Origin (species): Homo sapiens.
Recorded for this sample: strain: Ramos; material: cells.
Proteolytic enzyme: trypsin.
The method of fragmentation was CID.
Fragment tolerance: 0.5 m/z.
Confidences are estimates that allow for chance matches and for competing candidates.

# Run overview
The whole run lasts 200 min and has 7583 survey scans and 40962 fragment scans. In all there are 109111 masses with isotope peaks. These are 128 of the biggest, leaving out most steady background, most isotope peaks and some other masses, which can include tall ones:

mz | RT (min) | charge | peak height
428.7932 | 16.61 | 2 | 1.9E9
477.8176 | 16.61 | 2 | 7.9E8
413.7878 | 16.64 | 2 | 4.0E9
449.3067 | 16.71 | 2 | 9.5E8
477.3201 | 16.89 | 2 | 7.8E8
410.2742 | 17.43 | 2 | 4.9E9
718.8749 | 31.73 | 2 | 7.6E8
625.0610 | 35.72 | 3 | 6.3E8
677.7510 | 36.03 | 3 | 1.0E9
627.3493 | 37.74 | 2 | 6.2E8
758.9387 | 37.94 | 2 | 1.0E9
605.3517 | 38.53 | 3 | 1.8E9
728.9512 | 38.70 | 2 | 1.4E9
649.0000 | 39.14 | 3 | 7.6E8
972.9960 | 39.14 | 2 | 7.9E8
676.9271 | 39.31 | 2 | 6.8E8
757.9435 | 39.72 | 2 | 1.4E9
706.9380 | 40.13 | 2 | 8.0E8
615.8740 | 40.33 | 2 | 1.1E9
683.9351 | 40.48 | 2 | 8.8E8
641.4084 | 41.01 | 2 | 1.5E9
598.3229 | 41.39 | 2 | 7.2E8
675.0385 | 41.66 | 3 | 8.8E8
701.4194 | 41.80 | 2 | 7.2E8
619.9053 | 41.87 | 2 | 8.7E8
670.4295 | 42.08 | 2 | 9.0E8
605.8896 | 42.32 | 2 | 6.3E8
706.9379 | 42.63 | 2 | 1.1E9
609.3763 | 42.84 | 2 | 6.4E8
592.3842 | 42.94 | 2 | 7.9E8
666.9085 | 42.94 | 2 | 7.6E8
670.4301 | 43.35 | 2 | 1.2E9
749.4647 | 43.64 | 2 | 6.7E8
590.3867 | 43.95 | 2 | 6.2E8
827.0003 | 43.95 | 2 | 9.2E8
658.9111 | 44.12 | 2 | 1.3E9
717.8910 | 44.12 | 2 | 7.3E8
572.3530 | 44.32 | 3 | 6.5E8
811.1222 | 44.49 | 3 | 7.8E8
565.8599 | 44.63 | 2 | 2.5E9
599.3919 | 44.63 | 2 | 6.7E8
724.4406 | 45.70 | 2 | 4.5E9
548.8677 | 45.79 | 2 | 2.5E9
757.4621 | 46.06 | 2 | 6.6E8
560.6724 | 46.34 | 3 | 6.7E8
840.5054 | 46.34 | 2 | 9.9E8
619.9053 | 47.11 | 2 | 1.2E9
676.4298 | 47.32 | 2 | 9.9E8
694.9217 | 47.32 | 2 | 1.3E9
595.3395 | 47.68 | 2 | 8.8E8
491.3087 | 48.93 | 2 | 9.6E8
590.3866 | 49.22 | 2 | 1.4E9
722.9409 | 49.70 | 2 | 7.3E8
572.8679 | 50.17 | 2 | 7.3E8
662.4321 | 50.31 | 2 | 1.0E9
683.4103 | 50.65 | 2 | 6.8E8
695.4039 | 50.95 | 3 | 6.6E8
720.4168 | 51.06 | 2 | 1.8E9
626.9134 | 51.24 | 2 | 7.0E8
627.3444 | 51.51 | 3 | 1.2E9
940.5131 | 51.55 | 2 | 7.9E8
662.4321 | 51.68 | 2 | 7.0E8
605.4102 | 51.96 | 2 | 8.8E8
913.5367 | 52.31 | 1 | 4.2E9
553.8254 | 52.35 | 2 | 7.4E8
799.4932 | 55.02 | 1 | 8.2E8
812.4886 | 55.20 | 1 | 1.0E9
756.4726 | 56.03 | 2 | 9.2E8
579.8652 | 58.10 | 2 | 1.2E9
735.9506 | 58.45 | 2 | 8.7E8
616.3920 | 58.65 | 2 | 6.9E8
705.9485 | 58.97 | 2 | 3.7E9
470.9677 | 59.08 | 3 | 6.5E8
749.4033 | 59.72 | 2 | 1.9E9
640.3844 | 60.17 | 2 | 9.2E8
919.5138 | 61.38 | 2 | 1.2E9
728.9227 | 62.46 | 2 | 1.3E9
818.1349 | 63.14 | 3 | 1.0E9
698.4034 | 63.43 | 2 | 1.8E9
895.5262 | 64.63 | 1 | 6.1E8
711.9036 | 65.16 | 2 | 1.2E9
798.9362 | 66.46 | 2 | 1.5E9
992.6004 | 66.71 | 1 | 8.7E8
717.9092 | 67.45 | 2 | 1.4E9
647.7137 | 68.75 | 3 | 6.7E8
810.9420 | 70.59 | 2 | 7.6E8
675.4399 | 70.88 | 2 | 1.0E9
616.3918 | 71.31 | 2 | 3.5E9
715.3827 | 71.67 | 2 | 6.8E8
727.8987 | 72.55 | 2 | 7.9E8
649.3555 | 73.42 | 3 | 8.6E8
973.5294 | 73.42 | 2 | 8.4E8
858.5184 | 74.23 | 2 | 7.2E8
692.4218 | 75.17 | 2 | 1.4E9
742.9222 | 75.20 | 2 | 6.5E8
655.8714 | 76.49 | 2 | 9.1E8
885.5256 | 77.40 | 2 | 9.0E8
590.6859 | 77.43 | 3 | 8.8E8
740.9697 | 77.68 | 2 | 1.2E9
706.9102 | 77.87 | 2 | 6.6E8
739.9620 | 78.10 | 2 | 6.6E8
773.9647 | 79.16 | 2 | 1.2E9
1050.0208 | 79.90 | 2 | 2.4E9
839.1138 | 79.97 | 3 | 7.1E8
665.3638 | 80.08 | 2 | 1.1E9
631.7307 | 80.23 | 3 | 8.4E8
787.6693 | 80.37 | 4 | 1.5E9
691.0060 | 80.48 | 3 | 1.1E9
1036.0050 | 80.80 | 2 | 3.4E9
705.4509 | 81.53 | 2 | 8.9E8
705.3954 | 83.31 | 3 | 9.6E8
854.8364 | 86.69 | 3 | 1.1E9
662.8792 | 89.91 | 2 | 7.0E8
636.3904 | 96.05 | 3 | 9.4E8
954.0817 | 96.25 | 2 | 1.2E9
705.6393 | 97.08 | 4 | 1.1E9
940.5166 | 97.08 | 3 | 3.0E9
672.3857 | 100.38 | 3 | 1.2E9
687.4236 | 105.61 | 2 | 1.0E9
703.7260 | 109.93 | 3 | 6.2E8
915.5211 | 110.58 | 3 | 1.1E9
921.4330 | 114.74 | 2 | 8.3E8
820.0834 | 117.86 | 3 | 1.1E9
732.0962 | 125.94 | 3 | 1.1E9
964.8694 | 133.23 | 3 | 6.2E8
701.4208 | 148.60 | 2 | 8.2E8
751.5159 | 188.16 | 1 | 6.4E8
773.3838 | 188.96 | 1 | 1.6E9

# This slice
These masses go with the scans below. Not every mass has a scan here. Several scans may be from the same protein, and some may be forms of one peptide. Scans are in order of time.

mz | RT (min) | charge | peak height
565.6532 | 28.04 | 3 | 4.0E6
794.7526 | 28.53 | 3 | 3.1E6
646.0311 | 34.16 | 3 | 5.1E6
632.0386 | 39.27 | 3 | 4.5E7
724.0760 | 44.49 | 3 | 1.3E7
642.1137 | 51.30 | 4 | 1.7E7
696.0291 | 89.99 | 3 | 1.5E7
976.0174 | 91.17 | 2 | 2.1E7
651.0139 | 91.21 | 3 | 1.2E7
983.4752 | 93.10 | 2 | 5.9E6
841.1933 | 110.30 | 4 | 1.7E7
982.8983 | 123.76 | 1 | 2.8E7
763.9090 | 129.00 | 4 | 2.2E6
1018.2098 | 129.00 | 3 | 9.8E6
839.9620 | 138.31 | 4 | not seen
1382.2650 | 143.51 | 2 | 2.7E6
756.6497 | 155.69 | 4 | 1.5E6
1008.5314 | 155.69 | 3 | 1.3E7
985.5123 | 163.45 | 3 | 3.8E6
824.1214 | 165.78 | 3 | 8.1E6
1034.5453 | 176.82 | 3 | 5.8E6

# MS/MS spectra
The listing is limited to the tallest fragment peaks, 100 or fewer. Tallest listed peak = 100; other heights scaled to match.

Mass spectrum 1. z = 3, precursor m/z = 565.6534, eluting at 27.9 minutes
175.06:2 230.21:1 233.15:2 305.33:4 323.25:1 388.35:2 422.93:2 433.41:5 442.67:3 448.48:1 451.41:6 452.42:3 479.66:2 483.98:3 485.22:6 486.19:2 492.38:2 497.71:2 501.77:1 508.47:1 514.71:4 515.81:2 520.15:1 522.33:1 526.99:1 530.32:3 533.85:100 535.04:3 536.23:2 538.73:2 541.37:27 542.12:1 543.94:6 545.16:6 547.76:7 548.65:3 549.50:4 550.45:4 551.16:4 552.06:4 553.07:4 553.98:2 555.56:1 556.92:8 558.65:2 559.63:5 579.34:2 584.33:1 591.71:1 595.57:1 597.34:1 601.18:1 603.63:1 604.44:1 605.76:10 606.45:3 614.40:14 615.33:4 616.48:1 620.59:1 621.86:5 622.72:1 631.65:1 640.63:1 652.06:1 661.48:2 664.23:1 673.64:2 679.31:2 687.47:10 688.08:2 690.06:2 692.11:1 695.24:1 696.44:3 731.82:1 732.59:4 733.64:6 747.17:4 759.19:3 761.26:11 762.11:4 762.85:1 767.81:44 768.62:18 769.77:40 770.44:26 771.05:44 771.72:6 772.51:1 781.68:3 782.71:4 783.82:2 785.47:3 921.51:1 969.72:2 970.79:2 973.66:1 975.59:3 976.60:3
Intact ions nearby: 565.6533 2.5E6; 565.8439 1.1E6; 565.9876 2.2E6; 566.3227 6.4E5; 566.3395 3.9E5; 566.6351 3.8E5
Matched peaks: 485.22 -> y3 +YFR, 614.40 -> y4 +E, 541.37 -> b4²⁺, 605.76 -> b5²⁺ +E, 687.47 -> b6²⁺ +Y, 761.26 -> b7²⁺ +F, 486.19 -> y3 13C, 615.33 -> y4 13C
Hits:
* [+304.2071]-QK[+304.2071]TDEYFR, probability 0.90

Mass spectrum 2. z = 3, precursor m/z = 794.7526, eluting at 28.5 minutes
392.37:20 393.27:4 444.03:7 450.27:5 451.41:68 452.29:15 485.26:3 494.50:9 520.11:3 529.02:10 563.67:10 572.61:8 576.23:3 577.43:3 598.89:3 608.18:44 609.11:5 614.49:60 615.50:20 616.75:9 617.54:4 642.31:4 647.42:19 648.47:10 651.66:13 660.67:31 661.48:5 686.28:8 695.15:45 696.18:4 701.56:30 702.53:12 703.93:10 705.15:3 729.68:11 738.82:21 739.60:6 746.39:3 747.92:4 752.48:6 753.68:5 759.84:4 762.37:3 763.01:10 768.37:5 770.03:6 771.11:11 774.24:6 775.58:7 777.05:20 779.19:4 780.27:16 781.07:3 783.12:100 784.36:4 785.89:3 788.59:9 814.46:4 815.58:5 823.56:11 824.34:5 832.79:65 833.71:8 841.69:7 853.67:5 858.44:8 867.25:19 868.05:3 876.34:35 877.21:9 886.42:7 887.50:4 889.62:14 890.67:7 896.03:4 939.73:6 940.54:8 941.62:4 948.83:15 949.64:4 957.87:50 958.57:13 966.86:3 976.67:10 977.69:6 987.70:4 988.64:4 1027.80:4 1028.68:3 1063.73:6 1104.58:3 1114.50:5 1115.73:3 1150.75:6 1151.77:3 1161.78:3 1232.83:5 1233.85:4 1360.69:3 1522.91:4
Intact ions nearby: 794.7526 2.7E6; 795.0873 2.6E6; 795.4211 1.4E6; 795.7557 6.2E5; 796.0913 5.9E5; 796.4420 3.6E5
Matched peaks: 451.41 -> y1 +K[+304.2071], 614.49 -> y2 +Y, 701.56 -> y3 +S, 788.59 -> y4 +S, 889.62 -> y5 +T, 976.67 -> y6 +S, 1063.73 -> y7 +S, 1150.75 -> y8 +S, 392.37 -> b1 +[+304.2071]-S, 647.42 -> b4 +PSA, 815.58 -> b6 +PA, 987.70 -> b8 +AT, 494.50 -> b8²⁺, 1161.78 -> b10 +SS, 1232.83 -> b11 +A, 660.67 -> b12²⁺ +S, 703.93 -> b13²⁺ +S, 958.57 -> y6-H2O, 529.02 -> b9-H2O²⁺, 572.61 -> b10-H2O²⁺, 608.18 -> b11-H2O²⁺, 651.66 -> b12-H2O²⁺, 695.15 -> b13-H2O²⁺, 832.79 -> b16-H2O²⁺, 876.34 -> b17-H2O²⁺, 957.87 -> b18-H2O²⁺, 393.27 -> b1 13C, 452.29 -> y1 13C, 615.50 -> y2 13C, 648.47 -> b4 13C, 702.53 -> y3 13C, 890.67 -> y5 13C, 977.69 -> y6 13C, 1151.77 -> y8 13C, 1233.85 -> b11 13C
Hits:
* [+304.2071]-SPSAPAATSSASSSTSSYK[+304.2071], probability 0.99

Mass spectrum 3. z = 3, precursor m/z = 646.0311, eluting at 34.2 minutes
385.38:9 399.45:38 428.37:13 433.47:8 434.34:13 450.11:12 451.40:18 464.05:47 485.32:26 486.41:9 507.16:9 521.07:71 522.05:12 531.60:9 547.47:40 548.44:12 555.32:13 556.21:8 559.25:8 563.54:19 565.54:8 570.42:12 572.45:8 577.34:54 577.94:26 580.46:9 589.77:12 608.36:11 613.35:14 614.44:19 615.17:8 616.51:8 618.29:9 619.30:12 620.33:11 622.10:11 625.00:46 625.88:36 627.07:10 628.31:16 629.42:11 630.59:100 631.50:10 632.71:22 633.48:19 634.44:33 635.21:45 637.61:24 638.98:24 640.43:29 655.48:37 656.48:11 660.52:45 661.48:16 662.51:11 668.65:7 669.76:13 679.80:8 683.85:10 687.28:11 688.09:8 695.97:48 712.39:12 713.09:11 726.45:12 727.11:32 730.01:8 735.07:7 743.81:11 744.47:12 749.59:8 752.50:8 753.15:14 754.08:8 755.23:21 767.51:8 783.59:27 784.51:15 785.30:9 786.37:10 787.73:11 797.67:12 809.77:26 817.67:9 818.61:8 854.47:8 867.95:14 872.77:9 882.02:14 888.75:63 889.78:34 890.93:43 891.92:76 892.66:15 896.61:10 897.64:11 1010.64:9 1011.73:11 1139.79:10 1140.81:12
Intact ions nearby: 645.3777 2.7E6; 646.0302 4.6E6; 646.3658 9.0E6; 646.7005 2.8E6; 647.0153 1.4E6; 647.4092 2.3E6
Matched peaks: 428.37 -> y4, 485.32 -> y5 +G, 655.48 -> y7 +GL, 783.59 -> y8 +Q, 896.61 -> y9 +L, 1010.64 -> y10 +N, 1139.79 -> y11 +E, 570.42 -> y11²⁺, 638.98 -> y12²⁺ +H, 752.50 -> y14²⁺ +NL, 433.47 -> b1 +[+304.2071]-Q, 547.47 -> b2 +N, 660.52 -> b3 +L, 399.45 -> b4²⁺ +H, 521.07 -> b6²⁺ +EN, 577.34 -> b7²⁺ +L, 726.45 -> b10²⁺ +QGL, 755.23 -> b11²⁺ +G, 580.46 -> y6-H2O, 464.05 -> b5²⁺ or y13³⁺, 486.41 -> y5 13C, 548.44 -> b2 13C, 656.48 -> y7 13C, 661.48 -> b3 13C, 784.51 -> y8 13C
Hits:
* [+304.2071]-QNLHENLQGLGPGVR, probability 0.99

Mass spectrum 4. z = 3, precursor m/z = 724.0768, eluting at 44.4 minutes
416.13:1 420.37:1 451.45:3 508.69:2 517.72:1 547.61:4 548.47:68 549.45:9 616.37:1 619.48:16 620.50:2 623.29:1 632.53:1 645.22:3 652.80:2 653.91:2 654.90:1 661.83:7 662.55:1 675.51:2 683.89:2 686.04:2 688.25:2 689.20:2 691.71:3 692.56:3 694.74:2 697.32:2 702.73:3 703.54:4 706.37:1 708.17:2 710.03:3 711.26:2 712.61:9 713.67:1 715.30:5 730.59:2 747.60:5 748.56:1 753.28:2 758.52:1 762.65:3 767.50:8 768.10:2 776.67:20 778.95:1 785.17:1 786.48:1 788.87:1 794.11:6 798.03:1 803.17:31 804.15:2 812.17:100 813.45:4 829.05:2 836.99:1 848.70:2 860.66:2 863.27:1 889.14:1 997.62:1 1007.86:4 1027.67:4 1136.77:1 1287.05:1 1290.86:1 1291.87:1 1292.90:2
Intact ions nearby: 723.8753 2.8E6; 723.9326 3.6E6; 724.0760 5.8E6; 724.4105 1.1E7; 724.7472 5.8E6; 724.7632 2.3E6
Matched peaks: 451.45 -> y1 +K[+304.2071], 619.48 -> y3 +AP, 747.60 -> y4 +Q, 848.70 -> y5 +T, 712.61 -> b10²⁺, 776.67 -> b11²⁺ +Q, 703.54 -> b10-H2O²⁺, 767.50 -> b11-H2O²⁺, 548.47 -> y2 or b2, 803.17 -> b12-H2O²⁺ or y12-H2O²⁺, 812.17 -> y12²⁺ or b12²⁺, 620.50 -> y3 13C, 748.56 -> y4 13C
Hits:
* K[+304.2071]DSSSVVEWTQAPK[+304.2071], probability 0.65
* [+304.2071]-KDSSSVVEWTQAPK[+304.2071], probability 0.20

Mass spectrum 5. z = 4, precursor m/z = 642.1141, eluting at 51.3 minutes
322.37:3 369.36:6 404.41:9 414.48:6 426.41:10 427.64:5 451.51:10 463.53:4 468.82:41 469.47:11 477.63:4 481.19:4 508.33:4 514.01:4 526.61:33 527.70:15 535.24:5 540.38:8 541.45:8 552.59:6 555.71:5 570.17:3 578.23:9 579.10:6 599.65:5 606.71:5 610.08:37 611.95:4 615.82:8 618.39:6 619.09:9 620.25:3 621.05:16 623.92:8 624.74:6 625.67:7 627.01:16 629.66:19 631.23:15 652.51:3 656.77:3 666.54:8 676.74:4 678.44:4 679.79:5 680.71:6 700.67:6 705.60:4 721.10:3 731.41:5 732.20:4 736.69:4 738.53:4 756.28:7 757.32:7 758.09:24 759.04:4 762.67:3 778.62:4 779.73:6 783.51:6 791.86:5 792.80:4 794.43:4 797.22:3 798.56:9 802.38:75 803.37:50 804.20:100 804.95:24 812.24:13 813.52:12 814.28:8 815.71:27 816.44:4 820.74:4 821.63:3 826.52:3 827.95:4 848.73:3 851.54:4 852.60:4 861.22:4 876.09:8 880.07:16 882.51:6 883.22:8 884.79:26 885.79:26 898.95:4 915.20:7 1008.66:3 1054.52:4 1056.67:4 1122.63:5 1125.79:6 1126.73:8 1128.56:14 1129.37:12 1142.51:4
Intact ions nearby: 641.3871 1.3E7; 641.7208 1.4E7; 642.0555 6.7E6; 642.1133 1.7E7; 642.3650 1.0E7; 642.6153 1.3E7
Matched peaks: 404.41 -> y4²⁺, 468.82 -> y5²⁺ +E, 526.61 -> y6²⁺ +D, 1054.52 -> b4, 578.23 -> b5²⁺ +T, 758.09 -> b8²⁺ +IMD, 815.71 -> b9²⁺ +D, 880.07 -> b10²⁺ +E
Hits:
* [+304.2071]-K[+304.2071]GMETIMDDEVTK[+304.2071]R, probability 0.99

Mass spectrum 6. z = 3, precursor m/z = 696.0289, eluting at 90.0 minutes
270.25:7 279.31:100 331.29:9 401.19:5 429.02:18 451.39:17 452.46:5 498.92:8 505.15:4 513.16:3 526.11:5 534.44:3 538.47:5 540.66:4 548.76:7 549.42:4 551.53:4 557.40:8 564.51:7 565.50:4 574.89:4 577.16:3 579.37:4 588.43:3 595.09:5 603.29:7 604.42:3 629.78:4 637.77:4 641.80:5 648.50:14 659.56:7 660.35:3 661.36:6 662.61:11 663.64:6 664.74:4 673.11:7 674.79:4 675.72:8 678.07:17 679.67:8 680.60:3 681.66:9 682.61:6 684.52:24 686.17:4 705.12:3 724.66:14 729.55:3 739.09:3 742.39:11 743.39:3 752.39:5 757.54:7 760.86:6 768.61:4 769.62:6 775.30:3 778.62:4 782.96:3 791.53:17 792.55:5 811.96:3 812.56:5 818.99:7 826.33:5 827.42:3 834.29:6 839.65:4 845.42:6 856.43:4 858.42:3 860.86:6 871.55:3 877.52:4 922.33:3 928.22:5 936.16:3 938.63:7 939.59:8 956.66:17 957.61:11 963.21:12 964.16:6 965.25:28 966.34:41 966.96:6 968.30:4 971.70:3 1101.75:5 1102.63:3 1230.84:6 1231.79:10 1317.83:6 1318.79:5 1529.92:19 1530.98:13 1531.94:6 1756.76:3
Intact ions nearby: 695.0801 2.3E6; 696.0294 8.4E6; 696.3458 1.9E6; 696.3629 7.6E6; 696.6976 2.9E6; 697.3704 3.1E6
Matched peaks: 331.29 -> y2 +RR, 557.40 -> y4 +PE, 279.31 -> y4²⁺, 856.43 -> y7 +SPD, 429.02 -> y7²⁺, 574.89 -> y9²⁺ +YE, 648.50 -> y10²⁺ +F, 549.42 -> b2 +[+304.2071]-ML, 662.61 -> b3 +I, 791.53 -> b4 +E, 938.63 -> b5 +F, 1101.75 -> b6 +Y, 1230.84 -> b7 +E, 1317.83 -> b8 +S, 659.56 -> b8²⁺, 1529.92 -> b10 +PD, 956.66 -> b13²⁺ +PER, 752.39 -> y6-NH3, 663.64 -> b3 13C, 792.55 -> b4 13C, 1102.63 -> b6 13C, 1318.79 -> b8 13C, 1530.98 -> b10 13C
Hits:
* [+304.2071]-MLIEFYESPDPERR, probability 0.99

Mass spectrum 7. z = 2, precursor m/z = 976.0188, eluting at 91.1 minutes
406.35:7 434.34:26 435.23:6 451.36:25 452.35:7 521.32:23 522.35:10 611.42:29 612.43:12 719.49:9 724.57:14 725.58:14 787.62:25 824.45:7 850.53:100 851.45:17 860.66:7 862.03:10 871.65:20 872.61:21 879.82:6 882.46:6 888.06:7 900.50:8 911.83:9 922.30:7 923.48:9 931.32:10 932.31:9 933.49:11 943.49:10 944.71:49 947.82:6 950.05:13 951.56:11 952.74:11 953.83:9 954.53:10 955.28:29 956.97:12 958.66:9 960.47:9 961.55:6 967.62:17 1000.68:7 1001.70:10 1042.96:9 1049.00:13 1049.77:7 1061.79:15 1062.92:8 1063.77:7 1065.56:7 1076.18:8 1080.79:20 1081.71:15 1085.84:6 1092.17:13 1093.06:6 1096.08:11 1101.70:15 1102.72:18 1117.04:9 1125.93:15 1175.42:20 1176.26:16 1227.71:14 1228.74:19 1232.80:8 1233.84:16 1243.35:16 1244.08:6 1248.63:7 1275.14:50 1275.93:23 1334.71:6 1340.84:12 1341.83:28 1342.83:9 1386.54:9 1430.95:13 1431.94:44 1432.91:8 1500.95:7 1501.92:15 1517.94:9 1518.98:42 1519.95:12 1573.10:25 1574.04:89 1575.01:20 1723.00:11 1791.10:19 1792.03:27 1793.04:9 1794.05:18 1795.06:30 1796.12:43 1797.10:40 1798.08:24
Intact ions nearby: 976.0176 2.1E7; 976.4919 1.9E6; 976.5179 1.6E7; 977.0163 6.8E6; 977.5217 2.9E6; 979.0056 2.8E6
Matched peaks: 451.36 -> y1 +K[+304.2071], 611.42 -> y2 +C[+57.0215], 724.57 -> y3 +L, 871.65 -> y4 +F, 1000.68 -> y5 +E, 1101.70 -> y6 +T, 1232.80 -> y7 +M, 1430.95 -> y9 +PT, 1517.94 -> y10 +S, 434.34 -> b1 +[+304.2071]-E, 521.32 -> b2 +S, 719.49 -> b4 +PT, 850.53 -> b5 +M, 951.56 -> b6 +T, 1227.71 -> b8 +EF, 1340.84 -> b9 +L, 933.49 -> b6-H2O, 406.35 -> a1, 435.23 -> b1 13C, 452.35 -> y1 13C, 522.35 -> b2 13C, 612.43 -> y2 13C, 851.45 -> b5 13C
Hits:
* [+304.2071]-ESPTMTEFLC[+57.0215]K[+304.2071], probability 0.99

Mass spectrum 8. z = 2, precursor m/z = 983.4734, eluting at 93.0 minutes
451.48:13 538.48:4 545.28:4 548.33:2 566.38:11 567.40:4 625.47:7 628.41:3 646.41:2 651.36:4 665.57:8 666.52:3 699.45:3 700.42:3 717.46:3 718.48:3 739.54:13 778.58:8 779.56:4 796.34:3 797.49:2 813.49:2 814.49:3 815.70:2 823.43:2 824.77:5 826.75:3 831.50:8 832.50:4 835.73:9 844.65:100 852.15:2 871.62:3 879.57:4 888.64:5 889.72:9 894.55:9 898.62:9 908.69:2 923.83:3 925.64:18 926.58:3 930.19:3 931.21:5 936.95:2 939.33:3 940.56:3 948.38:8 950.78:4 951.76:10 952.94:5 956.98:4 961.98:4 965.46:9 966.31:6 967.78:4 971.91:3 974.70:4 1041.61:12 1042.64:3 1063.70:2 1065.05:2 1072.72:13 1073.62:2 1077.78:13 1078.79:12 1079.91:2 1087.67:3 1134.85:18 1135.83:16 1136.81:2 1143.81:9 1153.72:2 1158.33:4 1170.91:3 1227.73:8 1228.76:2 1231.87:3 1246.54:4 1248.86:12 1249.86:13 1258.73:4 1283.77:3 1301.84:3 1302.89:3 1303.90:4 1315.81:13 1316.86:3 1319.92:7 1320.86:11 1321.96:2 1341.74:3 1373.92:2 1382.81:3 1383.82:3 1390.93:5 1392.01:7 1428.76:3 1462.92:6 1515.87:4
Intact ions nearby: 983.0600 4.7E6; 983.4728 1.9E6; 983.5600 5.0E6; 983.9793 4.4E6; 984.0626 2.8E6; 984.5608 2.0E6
Matched peaks: 451.48 -> y1 +K[+304.2071], 538.48 -> y2 +S, 625.47 -> y3 +S, 739.54 -> y4 +N, 925.64 -> y5 +W, 1072.72 -> y6 +F, 1143.81 -> y7 +A, 1258.73 -> y8 +D, 1315.81 -> y9 +G, 1462.92 -> y10 +F, 844.65 -> y12²⁺ +PQ, 651.36 -> b5, 823.43 -> b7 +GD, 894.55 -> b8 +A, 1041.61 -> b9 +F, 1227.73 -> b10 +W, 1341.74 -> b11 +N, 1428.76 -> b12 +S, 1515.87 -> b13 +S, 908.69 -> y5-NH3, 835.73 -> y12-H2O²⁺, 926.58 -> y5 13C, 1042.64 -> b9 13C, 1073.62 -> y6 13C, 1228.76 -> b10 13C, 1316.86 -> y9 13C
Hits:
* YDPQFGDAFWNSSK[+304.2071], probability 0.99

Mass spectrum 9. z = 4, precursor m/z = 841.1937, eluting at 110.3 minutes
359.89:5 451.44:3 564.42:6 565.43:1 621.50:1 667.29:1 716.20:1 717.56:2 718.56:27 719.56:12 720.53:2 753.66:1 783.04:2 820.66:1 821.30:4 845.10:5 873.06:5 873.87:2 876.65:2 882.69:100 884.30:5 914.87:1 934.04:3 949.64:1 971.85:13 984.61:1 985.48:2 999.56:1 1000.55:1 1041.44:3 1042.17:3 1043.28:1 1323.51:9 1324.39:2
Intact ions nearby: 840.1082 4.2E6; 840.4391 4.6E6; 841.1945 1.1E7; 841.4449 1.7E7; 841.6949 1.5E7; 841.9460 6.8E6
Matched peaks: 451.44 -> y1 +K[+304.2071], 718.56 -> y4 +PGL, 359.89 -> y4²⁺, 719.56 -> y4 13C
Hits:
* [+304.2071]-GSDPSTHQRPPSEMADFLSDAIPGLK[+304.2071], probability 0.90

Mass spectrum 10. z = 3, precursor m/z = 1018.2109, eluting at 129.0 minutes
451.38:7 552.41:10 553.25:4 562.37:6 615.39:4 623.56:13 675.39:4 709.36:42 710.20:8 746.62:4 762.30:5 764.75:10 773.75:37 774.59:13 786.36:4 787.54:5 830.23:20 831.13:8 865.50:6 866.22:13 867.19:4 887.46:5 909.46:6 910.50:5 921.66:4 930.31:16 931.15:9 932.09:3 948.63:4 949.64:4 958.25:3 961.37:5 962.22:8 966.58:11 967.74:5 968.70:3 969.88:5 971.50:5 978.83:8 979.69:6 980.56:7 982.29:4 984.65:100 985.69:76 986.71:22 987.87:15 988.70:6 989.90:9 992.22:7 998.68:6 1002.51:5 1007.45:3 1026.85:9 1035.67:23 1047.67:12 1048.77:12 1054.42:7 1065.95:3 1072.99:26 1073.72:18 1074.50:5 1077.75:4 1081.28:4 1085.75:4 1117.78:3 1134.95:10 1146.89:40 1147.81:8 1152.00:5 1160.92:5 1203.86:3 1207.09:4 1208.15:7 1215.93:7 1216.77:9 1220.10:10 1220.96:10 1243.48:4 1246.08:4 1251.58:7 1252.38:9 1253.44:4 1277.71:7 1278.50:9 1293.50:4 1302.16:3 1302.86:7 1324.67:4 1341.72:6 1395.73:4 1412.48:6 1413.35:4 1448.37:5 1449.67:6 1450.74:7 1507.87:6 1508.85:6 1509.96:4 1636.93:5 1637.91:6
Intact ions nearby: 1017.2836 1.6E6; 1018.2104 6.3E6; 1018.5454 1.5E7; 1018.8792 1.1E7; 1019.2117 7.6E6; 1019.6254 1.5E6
Matched peaks: 451.38 -> y1 +K[+304.2071], 552.41 -> y2 +T, 623.56 -> y3 +A, 887.46 -> y5 +TY, 984.65 -> y6 +P, 709.36 -> y7²⁺ +K[+304.2071], 773.75 -> y8²⁺ +E, 830.23 -> y9²⁺ +I, 930.31 -> y11²⁺ +EA, 1072.99 -> y14²⁺ +IGD, 1220.10 -> y16²⁺ +FF, 615.39 -> b6, 762.30 -> b7 +F, 909.46 -> b8 +F, 1507.87 -> b14, 1636.93 -> b15 +E, 966.58 -> y6-H2O or y20³⁺, 553.25 -> y2 13C, 985.69 -> y6 13C, 1508.85 -> b14 13C, 1637.91 -> b15 13C
Hits:
* GVDDLDFFIGDEAIEK[+304.2071]PTYATK[+304.2071], probability 0.99

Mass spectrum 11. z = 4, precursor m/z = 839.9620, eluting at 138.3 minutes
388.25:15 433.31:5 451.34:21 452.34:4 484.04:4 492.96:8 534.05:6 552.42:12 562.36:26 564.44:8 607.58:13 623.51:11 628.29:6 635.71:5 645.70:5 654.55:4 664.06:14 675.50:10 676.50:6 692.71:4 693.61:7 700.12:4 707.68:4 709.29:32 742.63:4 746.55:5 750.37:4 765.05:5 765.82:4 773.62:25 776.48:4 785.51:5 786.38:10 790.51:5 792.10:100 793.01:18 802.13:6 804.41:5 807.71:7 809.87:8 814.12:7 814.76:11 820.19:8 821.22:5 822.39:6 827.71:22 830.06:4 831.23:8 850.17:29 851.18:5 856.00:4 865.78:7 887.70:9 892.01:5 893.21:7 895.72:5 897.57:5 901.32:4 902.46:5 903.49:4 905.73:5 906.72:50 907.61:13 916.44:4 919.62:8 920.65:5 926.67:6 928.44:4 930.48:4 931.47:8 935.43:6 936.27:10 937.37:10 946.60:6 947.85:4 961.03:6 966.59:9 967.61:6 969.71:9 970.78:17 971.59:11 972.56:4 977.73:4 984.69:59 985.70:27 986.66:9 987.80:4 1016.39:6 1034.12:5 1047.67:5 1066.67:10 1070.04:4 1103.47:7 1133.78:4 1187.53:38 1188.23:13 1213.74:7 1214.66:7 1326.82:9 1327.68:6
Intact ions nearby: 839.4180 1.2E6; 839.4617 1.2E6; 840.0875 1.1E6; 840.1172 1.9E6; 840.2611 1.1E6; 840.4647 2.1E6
Against scan 10, this peptide measures about 304.21 Da heavier. The peaks in common include that scan's y1, y2, y3, y5, y6, y7²⁺ and y8²⁺. Shifted by that mass: that scan's b6 to 919.62, b7 to 1066.67, b8 to 1213.74.
Matched peaks: 451.34 -> y1 +K[+304.2071], 552.42 -> y2 +T, 623.51 -> y3 +A, 887.70 -> y5 +TY, 984.69 -> y6 +P, 709.29 -> y7²⁺ +K[+304.2071], 773.62 -> y8²⁺ +E, 804.41 -> b5, 919.62 -> b6 +D, 1066.67 -> b7 +F, 1213.74 -> b8 +F, 607.58 -> b8²⁺, 1326.82 -> b9 +I, 664.06 -> b9²⁺, 814.76 -> b12²⁺ +GDE, 850.17 -> b13²⁺ +A, 906.72 -> b14²⁺ +I, 1187.53 -> b16²⁺ +EK[+304.2071], 786.38 -> y4 or b5-H2O, 966.59 -> y6-H2O or y20³⁺, 452.34 -> y1 13C, 920.65 -> b6 13C, 985.70 -> y6 13C, 1327.68 -> b9 13C
Hits:
* [+304.2071]-GVDDLDFFIGDEAIEK[+304.2071]PTYATK[+304.2071], probability 0.99

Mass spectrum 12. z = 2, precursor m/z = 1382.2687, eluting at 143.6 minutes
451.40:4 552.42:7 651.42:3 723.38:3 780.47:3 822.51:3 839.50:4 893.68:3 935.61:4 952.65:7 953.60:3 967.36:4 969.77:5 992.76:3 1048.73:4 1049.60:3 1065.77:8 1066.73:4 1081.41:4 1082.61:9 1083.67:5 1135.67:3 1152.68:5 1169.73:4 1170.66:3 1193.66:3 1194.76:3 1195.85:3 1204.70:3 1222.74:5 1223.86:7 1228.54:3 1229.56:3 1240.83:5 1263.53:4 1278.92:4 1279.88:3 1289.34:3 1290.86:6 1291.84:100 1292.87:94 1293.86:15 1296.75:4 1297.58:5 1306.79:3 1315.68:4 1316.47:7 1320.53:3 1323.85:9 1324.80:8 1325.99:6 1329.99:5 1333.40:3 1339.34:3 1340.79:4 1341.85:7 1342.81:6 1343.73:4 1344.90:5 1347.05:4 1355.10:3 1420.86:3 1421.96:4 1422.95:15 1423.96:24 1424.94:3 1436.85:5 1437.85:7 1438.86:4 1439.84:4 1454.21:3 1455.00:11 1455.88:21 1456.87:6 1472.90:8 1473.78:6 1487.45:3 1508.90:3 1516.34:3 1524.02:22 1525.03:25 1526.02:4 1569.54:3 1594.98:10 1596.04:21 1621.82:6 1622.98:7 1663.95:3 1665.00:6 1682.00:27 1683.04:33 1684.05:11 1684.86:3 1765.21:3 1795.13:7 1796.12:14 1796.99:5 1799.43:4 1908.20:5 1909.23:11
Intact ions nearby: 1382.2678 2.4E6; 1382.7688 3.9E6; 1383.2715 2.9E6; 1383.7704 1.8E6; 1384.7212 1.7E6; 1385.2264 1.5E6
Matched peaks: 451.40 -> y1 +K[+304.2071], 552.42 -> y2 +T, 893.68 -> y5 +LEV, 992.76 -> y6 +V, 1194.76 -> y8 +SD, 1291.84 -> y9 +P, 1422.95 -> y10 +M, 1524.02 -> y11 +T, 1594.98 -> y12 +A, 1682.00 -> y13 +S, 1795.13 -> y14 +L, 1908.20 -> y15 +L, 969.77 -> b9, 1082.61 -> b10 +L, 1169.73 -> b11 +S, 1240.83 -> b12 +A, 1341.85 -> b13 +T, 1472.90 -> b14 +M, 1663.95 -> y13-H2O, 1665.00 -> y13-NH3, 839.50 -> b8-NH3, 952.65 -> b9-NH3, 1065.77 -> b10-NH3, 1152.68 -> b11-NH3, 1222.74 -> b12-H2O, 1323.85 -> b13-H2O, 1455.00 -> b14-H2O, 1455.88 -> b14-NH3, 953.60 -> b9-NH3 13C, 1066.73 -> b10-NH3 13C, 1083.67 -> b10 13C, 1170.66 -> b11 13C, 1292.87 -> y9 13C, 1342.81 -> b13 13C, 1456.87 -> b14-NH3 13C, 1473.78 -> b14 13C, 1525.03 -> y11 13C, 1683.04 -> y13 13C
Hits:
* LNSNTQVVLLSATMPSDVLEVTK[+304.2071], probability 0.99

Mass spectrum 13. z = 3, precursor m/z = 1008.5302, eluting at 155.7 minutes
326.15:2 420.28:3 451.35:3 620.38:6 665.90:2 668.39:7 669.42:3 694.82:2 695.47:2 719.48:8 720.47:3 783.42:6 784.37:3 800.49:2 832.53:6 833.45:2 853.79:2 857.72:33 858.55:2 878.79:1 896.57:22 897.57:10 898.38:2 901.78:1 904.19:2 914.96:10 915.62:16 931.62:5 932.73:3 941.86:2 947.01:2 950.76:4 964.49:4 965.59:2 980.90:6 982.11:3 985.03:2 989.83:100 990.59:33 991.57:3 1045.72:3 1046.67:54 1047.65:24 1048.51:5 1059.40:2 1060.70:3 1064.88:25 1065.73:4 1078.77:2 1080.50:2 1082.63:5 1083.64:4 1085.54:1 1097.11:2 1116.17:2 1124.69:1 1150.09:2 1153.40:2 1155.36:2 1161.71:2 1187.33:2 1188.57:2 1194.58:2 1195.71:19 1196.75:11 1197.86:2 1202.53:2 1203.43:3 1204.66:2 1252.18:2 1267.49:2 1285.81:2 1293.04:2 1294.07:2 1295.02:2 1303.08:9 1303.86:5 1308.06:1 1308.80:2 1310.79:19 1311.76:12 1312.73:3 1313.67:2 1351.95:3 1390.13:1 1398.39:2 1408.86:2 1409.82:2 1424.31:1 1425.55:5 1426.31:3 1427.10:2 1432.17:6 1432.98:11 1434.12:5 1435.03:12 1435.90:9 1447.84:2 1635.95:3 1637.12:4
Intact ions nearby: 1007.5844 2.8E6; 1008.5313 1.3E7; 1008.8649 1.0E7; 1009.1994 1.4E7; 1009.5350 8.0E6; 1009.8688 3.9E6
Matched peaks: 896.57 -> y8, 1195.71 -> y11 +ALD, 1310.79 -> y12 +D, 1635.95 -> y15 +PLD, 989.83 -> y17²⁺ +WR, 1153.40 -> y20²⁺ +IVD, 1303.08 -> y23²⁺ +AEV, 420.28 -> b1 +[+304.2071]-D, 620.38 -> b3 +AE, 719.48 -> b4 +V, 832.53 -> b5 +I, 931.62 -> b6 +V, 1046.67 -> b7 +D, 857.72 -> b12²⁺, 914.96 -> b13²⁺ +D, 950.76 -> b14²⁺ +A, 1064.88 -> b16²⁺ +LD, 1425.55 -> b23²⁺, 720.47 -> b4 13C, 833.45 -> b5 13C, 897.57 -> y8 13C, 932.73 -> b6 13C, 1047.65 -> b7 13C, 1196.75 -> y11 13C, 1311.76 -> y12 13C, 1637.12 -> y15 13C
Hits:
* [+304.2071]-DAEVIVDWRPLDDALDSSSILYAR, probability 0.99

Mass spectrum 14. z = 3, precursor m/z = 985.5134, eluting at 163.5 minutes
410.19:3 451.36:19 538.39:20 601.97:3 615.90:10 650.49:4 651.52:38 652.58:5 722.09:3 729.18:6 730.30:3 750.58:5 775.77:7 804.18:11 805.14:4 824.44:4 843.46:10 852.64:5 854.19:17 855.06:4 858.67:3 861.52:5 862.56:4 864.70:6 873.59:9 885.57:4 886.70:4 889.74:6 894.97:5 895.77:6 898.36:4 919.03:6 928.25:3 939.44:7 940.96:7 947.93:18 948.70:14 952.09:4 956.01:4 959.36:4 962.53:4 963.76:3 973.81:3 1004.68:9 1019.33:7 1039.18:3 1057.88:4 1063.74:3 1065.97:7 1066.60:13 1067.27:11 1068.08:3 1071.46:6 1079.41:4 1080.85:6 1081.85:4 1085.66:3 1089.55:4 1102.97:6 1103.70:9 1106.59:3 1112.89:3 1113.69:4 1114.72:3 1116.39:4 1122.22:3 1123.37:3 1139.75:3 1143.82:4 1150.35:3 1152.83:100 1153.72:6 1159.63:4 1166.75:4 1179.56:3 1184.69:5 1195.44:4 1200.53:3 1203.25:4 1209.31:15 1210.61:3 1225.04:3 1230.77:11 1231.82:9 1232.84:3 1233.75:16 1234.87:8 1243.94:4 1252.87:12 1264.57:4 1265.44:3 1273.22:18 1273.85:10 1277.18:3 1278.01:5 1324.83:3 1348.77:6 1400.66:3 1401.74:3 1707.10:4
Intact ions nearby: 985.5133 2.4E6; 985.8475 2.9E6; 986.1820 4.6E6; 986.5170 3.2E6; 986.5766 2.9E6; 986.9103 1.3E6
Matched peaks: 451.36 -> y1 +K[+304.2071], 538.39 -> y2 +S, 651.52 -> y3 +L, 750.58 -> y4 +V, 1063.74 -> y7 +AQN, 804.18 -> y12²⁺, 861.52 -> y13²⁺ +D, 1273.22 -> y21²⁺, 410.19 -> b3 +FYV, 962.53 -> b8, 1233.75 -> b11 +DGV, 1348.77 -> b12 +D, 1152.83 -> b21²⁺, 1209.31 -> b22²⁺ +L, 1252.87 -> b23²⁺ +S, 652.58 -> y3 13C, 1234.87 -> b11 13C
Hits:
* FYVPPTQEDGVDPVEAFAQNVLSK[+304.2071], probability 0.99

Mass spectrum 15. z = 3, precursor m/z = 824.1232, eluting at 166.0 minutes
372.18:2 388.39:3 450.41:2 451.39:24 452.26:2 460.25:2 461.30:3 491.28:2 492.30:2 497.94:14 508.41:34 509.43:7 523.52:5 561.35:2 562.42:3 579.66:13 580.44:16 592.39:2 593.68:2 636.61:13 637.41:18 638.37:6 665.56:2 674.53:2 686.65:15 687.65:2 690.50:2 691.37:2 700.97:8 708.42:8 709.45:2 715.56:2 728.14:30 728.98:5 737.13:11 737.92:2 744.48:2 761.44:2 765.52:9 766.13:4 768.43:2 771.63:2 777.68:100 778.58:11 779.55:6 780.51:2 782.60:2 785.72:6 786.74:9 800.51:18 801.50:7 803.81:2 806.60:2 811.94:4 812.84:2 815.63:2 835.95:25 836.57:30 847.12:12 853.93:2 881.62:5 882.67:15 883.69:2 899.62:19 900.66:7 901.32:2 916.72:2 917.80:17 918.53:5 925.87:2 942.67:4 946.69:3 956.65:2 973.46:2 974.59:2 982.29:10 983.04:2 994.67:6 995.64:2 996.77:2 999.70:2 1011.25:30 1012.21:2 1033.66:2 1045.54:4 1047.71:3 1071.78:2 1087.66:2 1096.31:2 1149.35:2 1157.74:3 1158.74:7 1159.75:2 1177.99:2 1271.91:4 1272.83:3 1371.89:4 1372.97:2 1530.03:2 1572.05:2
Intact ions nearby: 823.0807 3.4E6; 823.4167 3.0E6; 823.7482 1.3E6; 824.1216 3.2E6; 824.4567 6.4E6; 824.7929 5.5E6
Matched peaks: 451.39 -> y1 +K[+304.2071], 508.41 -> y2 +G, 637.41 -> y3 +E, 800.51 -> y4 +Y, 899.62 -> y5 +V, 994.67 -> b6, 497.94 -> b6²⁺, 1157.74 -> b7 +Y, 579.66 -> b7²⁺, 1371.89 -> b9 +DV, 686.65 -> b9²⁺, 737.13 -> b10²⁺ +T, 835.95 -> b12²⁺ +VV, 917.80 -> b13²⁺ +Y, 982.29 -> b14²⁺ +E, 728.14 -> b10-H2O²⁺, 777.68 -> b11-H2O²⁺, 786.74 -> b11²⁺ or y11-H2O²⁺, 452.26 -> y1 13C, 509.43 -> y2 13C, 638.37 -> y3 13C, 801.50 -> y4 13C, 900.66 -> y5 13C, 995.64 -> b6 13C, 1372.97 -> b9 13C
Hits:
* [+304.2071]-NYLDAIYDVTVVYEGK[+304.2071], probability 0.99

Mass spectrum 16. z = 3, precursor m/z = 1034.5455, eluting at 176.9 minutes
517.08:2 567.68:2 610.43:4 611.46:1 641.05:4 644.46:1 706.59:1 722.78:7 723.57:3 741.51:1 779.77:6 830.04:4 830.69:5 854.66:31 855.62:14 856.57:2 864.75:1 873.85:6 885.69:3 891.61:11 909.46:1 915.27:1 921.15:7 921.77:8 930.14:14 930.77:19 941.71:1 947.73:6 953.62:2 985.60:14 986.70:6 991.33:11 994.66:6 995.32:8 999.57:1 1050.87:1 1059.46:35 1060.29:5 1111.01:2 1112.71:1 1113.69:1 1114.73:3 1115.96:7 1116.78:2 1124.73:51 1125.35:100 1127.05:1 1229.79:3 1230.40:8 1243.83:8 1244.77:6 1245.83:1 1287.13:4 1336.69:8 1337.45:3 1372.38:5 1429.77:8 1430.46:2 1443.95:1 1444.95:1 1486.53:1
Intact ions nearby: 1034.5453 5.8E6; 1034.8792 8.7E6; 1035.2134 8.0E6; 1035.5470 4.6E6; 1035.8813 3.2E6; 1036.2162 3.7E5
Matched peaks: 854.66 -> y8, 985.60 -> y9 +M, 1114.73 -> y10 +E, 1243.83 -> y11 +E, 641.05 -> b8²⁺, 779.77 -> b10²⁺ +YN, 873.85 -> b12²⁺ +TS, 930.14 -> b13²⁺ +I, 994.66 -> b14²⁺ +E, 1059.46 -> b15²⁺ +E, 1124.73 -> b16²⁺ +M, 1229.79 -> b18²⁺ +PL, 885.69 -> b5-H2O, 921.15 -> b13-H2O²⁺, 855.62 -> y8 13C, 986.70 -> y9 13C, 1244.77 -> y11 13C
Hits:
* [+304.2071]-TLRDIETFYNTSIEEMPLNVADLI, probability 0.99

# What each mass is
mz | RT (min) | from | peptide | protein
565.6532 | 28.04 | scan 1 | [+304.2071]-QK[+304.2071]TDEYFR | TBC1D15
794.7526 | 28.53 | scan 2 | [+304.2071]-SPSAPAATSSASSSTSSYK[+304.2071] | LRRC41
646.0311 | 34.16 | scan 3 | [+304.2071]-QNLHENLQGLGPGVR | PALD1
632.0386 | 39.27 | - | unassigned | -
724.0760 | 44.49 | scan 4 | K[+304.2071]DSSSVVEWTQAPK[+304.2071] (site uncertain) | TBC1D15
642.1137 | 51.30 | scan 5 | [+304.2071]-K[+304.2071]GMETIMDDEVTK[+304.2071]R | GPAT4
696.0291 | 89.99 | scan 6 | [+304.2071]-MLIEFYESPDPERR | AGPAT5
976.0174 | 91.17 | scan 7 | [+304.2071]-ESPTMTEFLC[+57.0215]K[+304.2071] | AGPAT5
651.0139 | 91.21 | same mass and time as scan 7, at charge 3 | [+304.2071]-ESPTMTEFLC[+57.0215]K[+304.2071] | AGPAT5
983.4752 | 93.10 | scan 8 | YDPQFGDAFWNSSK[+304.2071] | GPAT4
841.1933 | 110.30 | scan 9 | [+304.2071]-GSDPSTHQRPPSEMADFLSDAIPGLK[+304.2071] | TBC1D15
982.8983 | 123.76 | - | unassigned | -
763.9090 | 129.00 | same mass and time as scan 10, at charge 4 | GVDDLDFFIGDEAIEK[+304.2071]PTYATK[+304.2071] | ACTR3
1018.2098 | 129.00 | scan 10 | GVDDLDFFIGDEAIEK[+304.2071]PTYATK[+304.2071] | ACTR3
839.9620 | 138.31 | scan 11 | [+304.2071]-GVDDLDFFIGDEAIEK[+304.2071]PTYATK[+304.2071] | ACTR3
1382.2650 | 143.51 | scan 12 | LNSNTQVVLLSATMPSDVLEVTK[+304.2071] | EIF4A1
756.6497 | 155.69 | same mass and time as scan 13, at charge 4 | [+304.2071]-DAEVIVDWRPLDDALDSSSILYAR | TBC1D15
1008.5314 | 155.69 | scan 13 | [+304.2071]-DAEVIVDWRPLDDALDSSSILYAR | TBC1D15
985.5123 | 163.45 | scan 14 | FYVPPTQEDGVDPVEAFAQNVLSK[+304.2071] | SSRP1
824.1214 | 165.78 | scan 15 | [+304.2071]-NYLDAIYDVTVVYEGK[+304.2071] | AGPAT5
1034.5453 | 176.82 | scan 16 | [+304.2071]-TLRDIETFYNTSIEEMPLNVADLI | EIF4A1

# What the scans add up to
- Scans 1, 4, 9 and 13: 4 peptides of TBC1 domain family member 15 (TBC1D15, Q8TC07). These scans cover residues 44-81, 263-288 and 378-385 of its 691 residues.
- Scans 5 and 8: 2 peptides of Glycerol-3-phosphate acyltransferase 4 (GPAT4, Q86UL3). These scans cover residues 121-134 and 352-365 of its 456 residues.
- Scans 6, 7 and 15: 3 peptides of 1-acyl-sn-glycerol-3-phosphate acyltransferase epsilon (AGPAT5, Q9NUQ2). These scans cover residues 220-235, 243-253 and 291-304 of its 364 residues.
- Scans 12 and 16: 2 peptides of Eukaryotic initiation factor 4A-I (EIF4A1, P60842). These scans cover residues 203-225 and 383-406 of its 406 residues.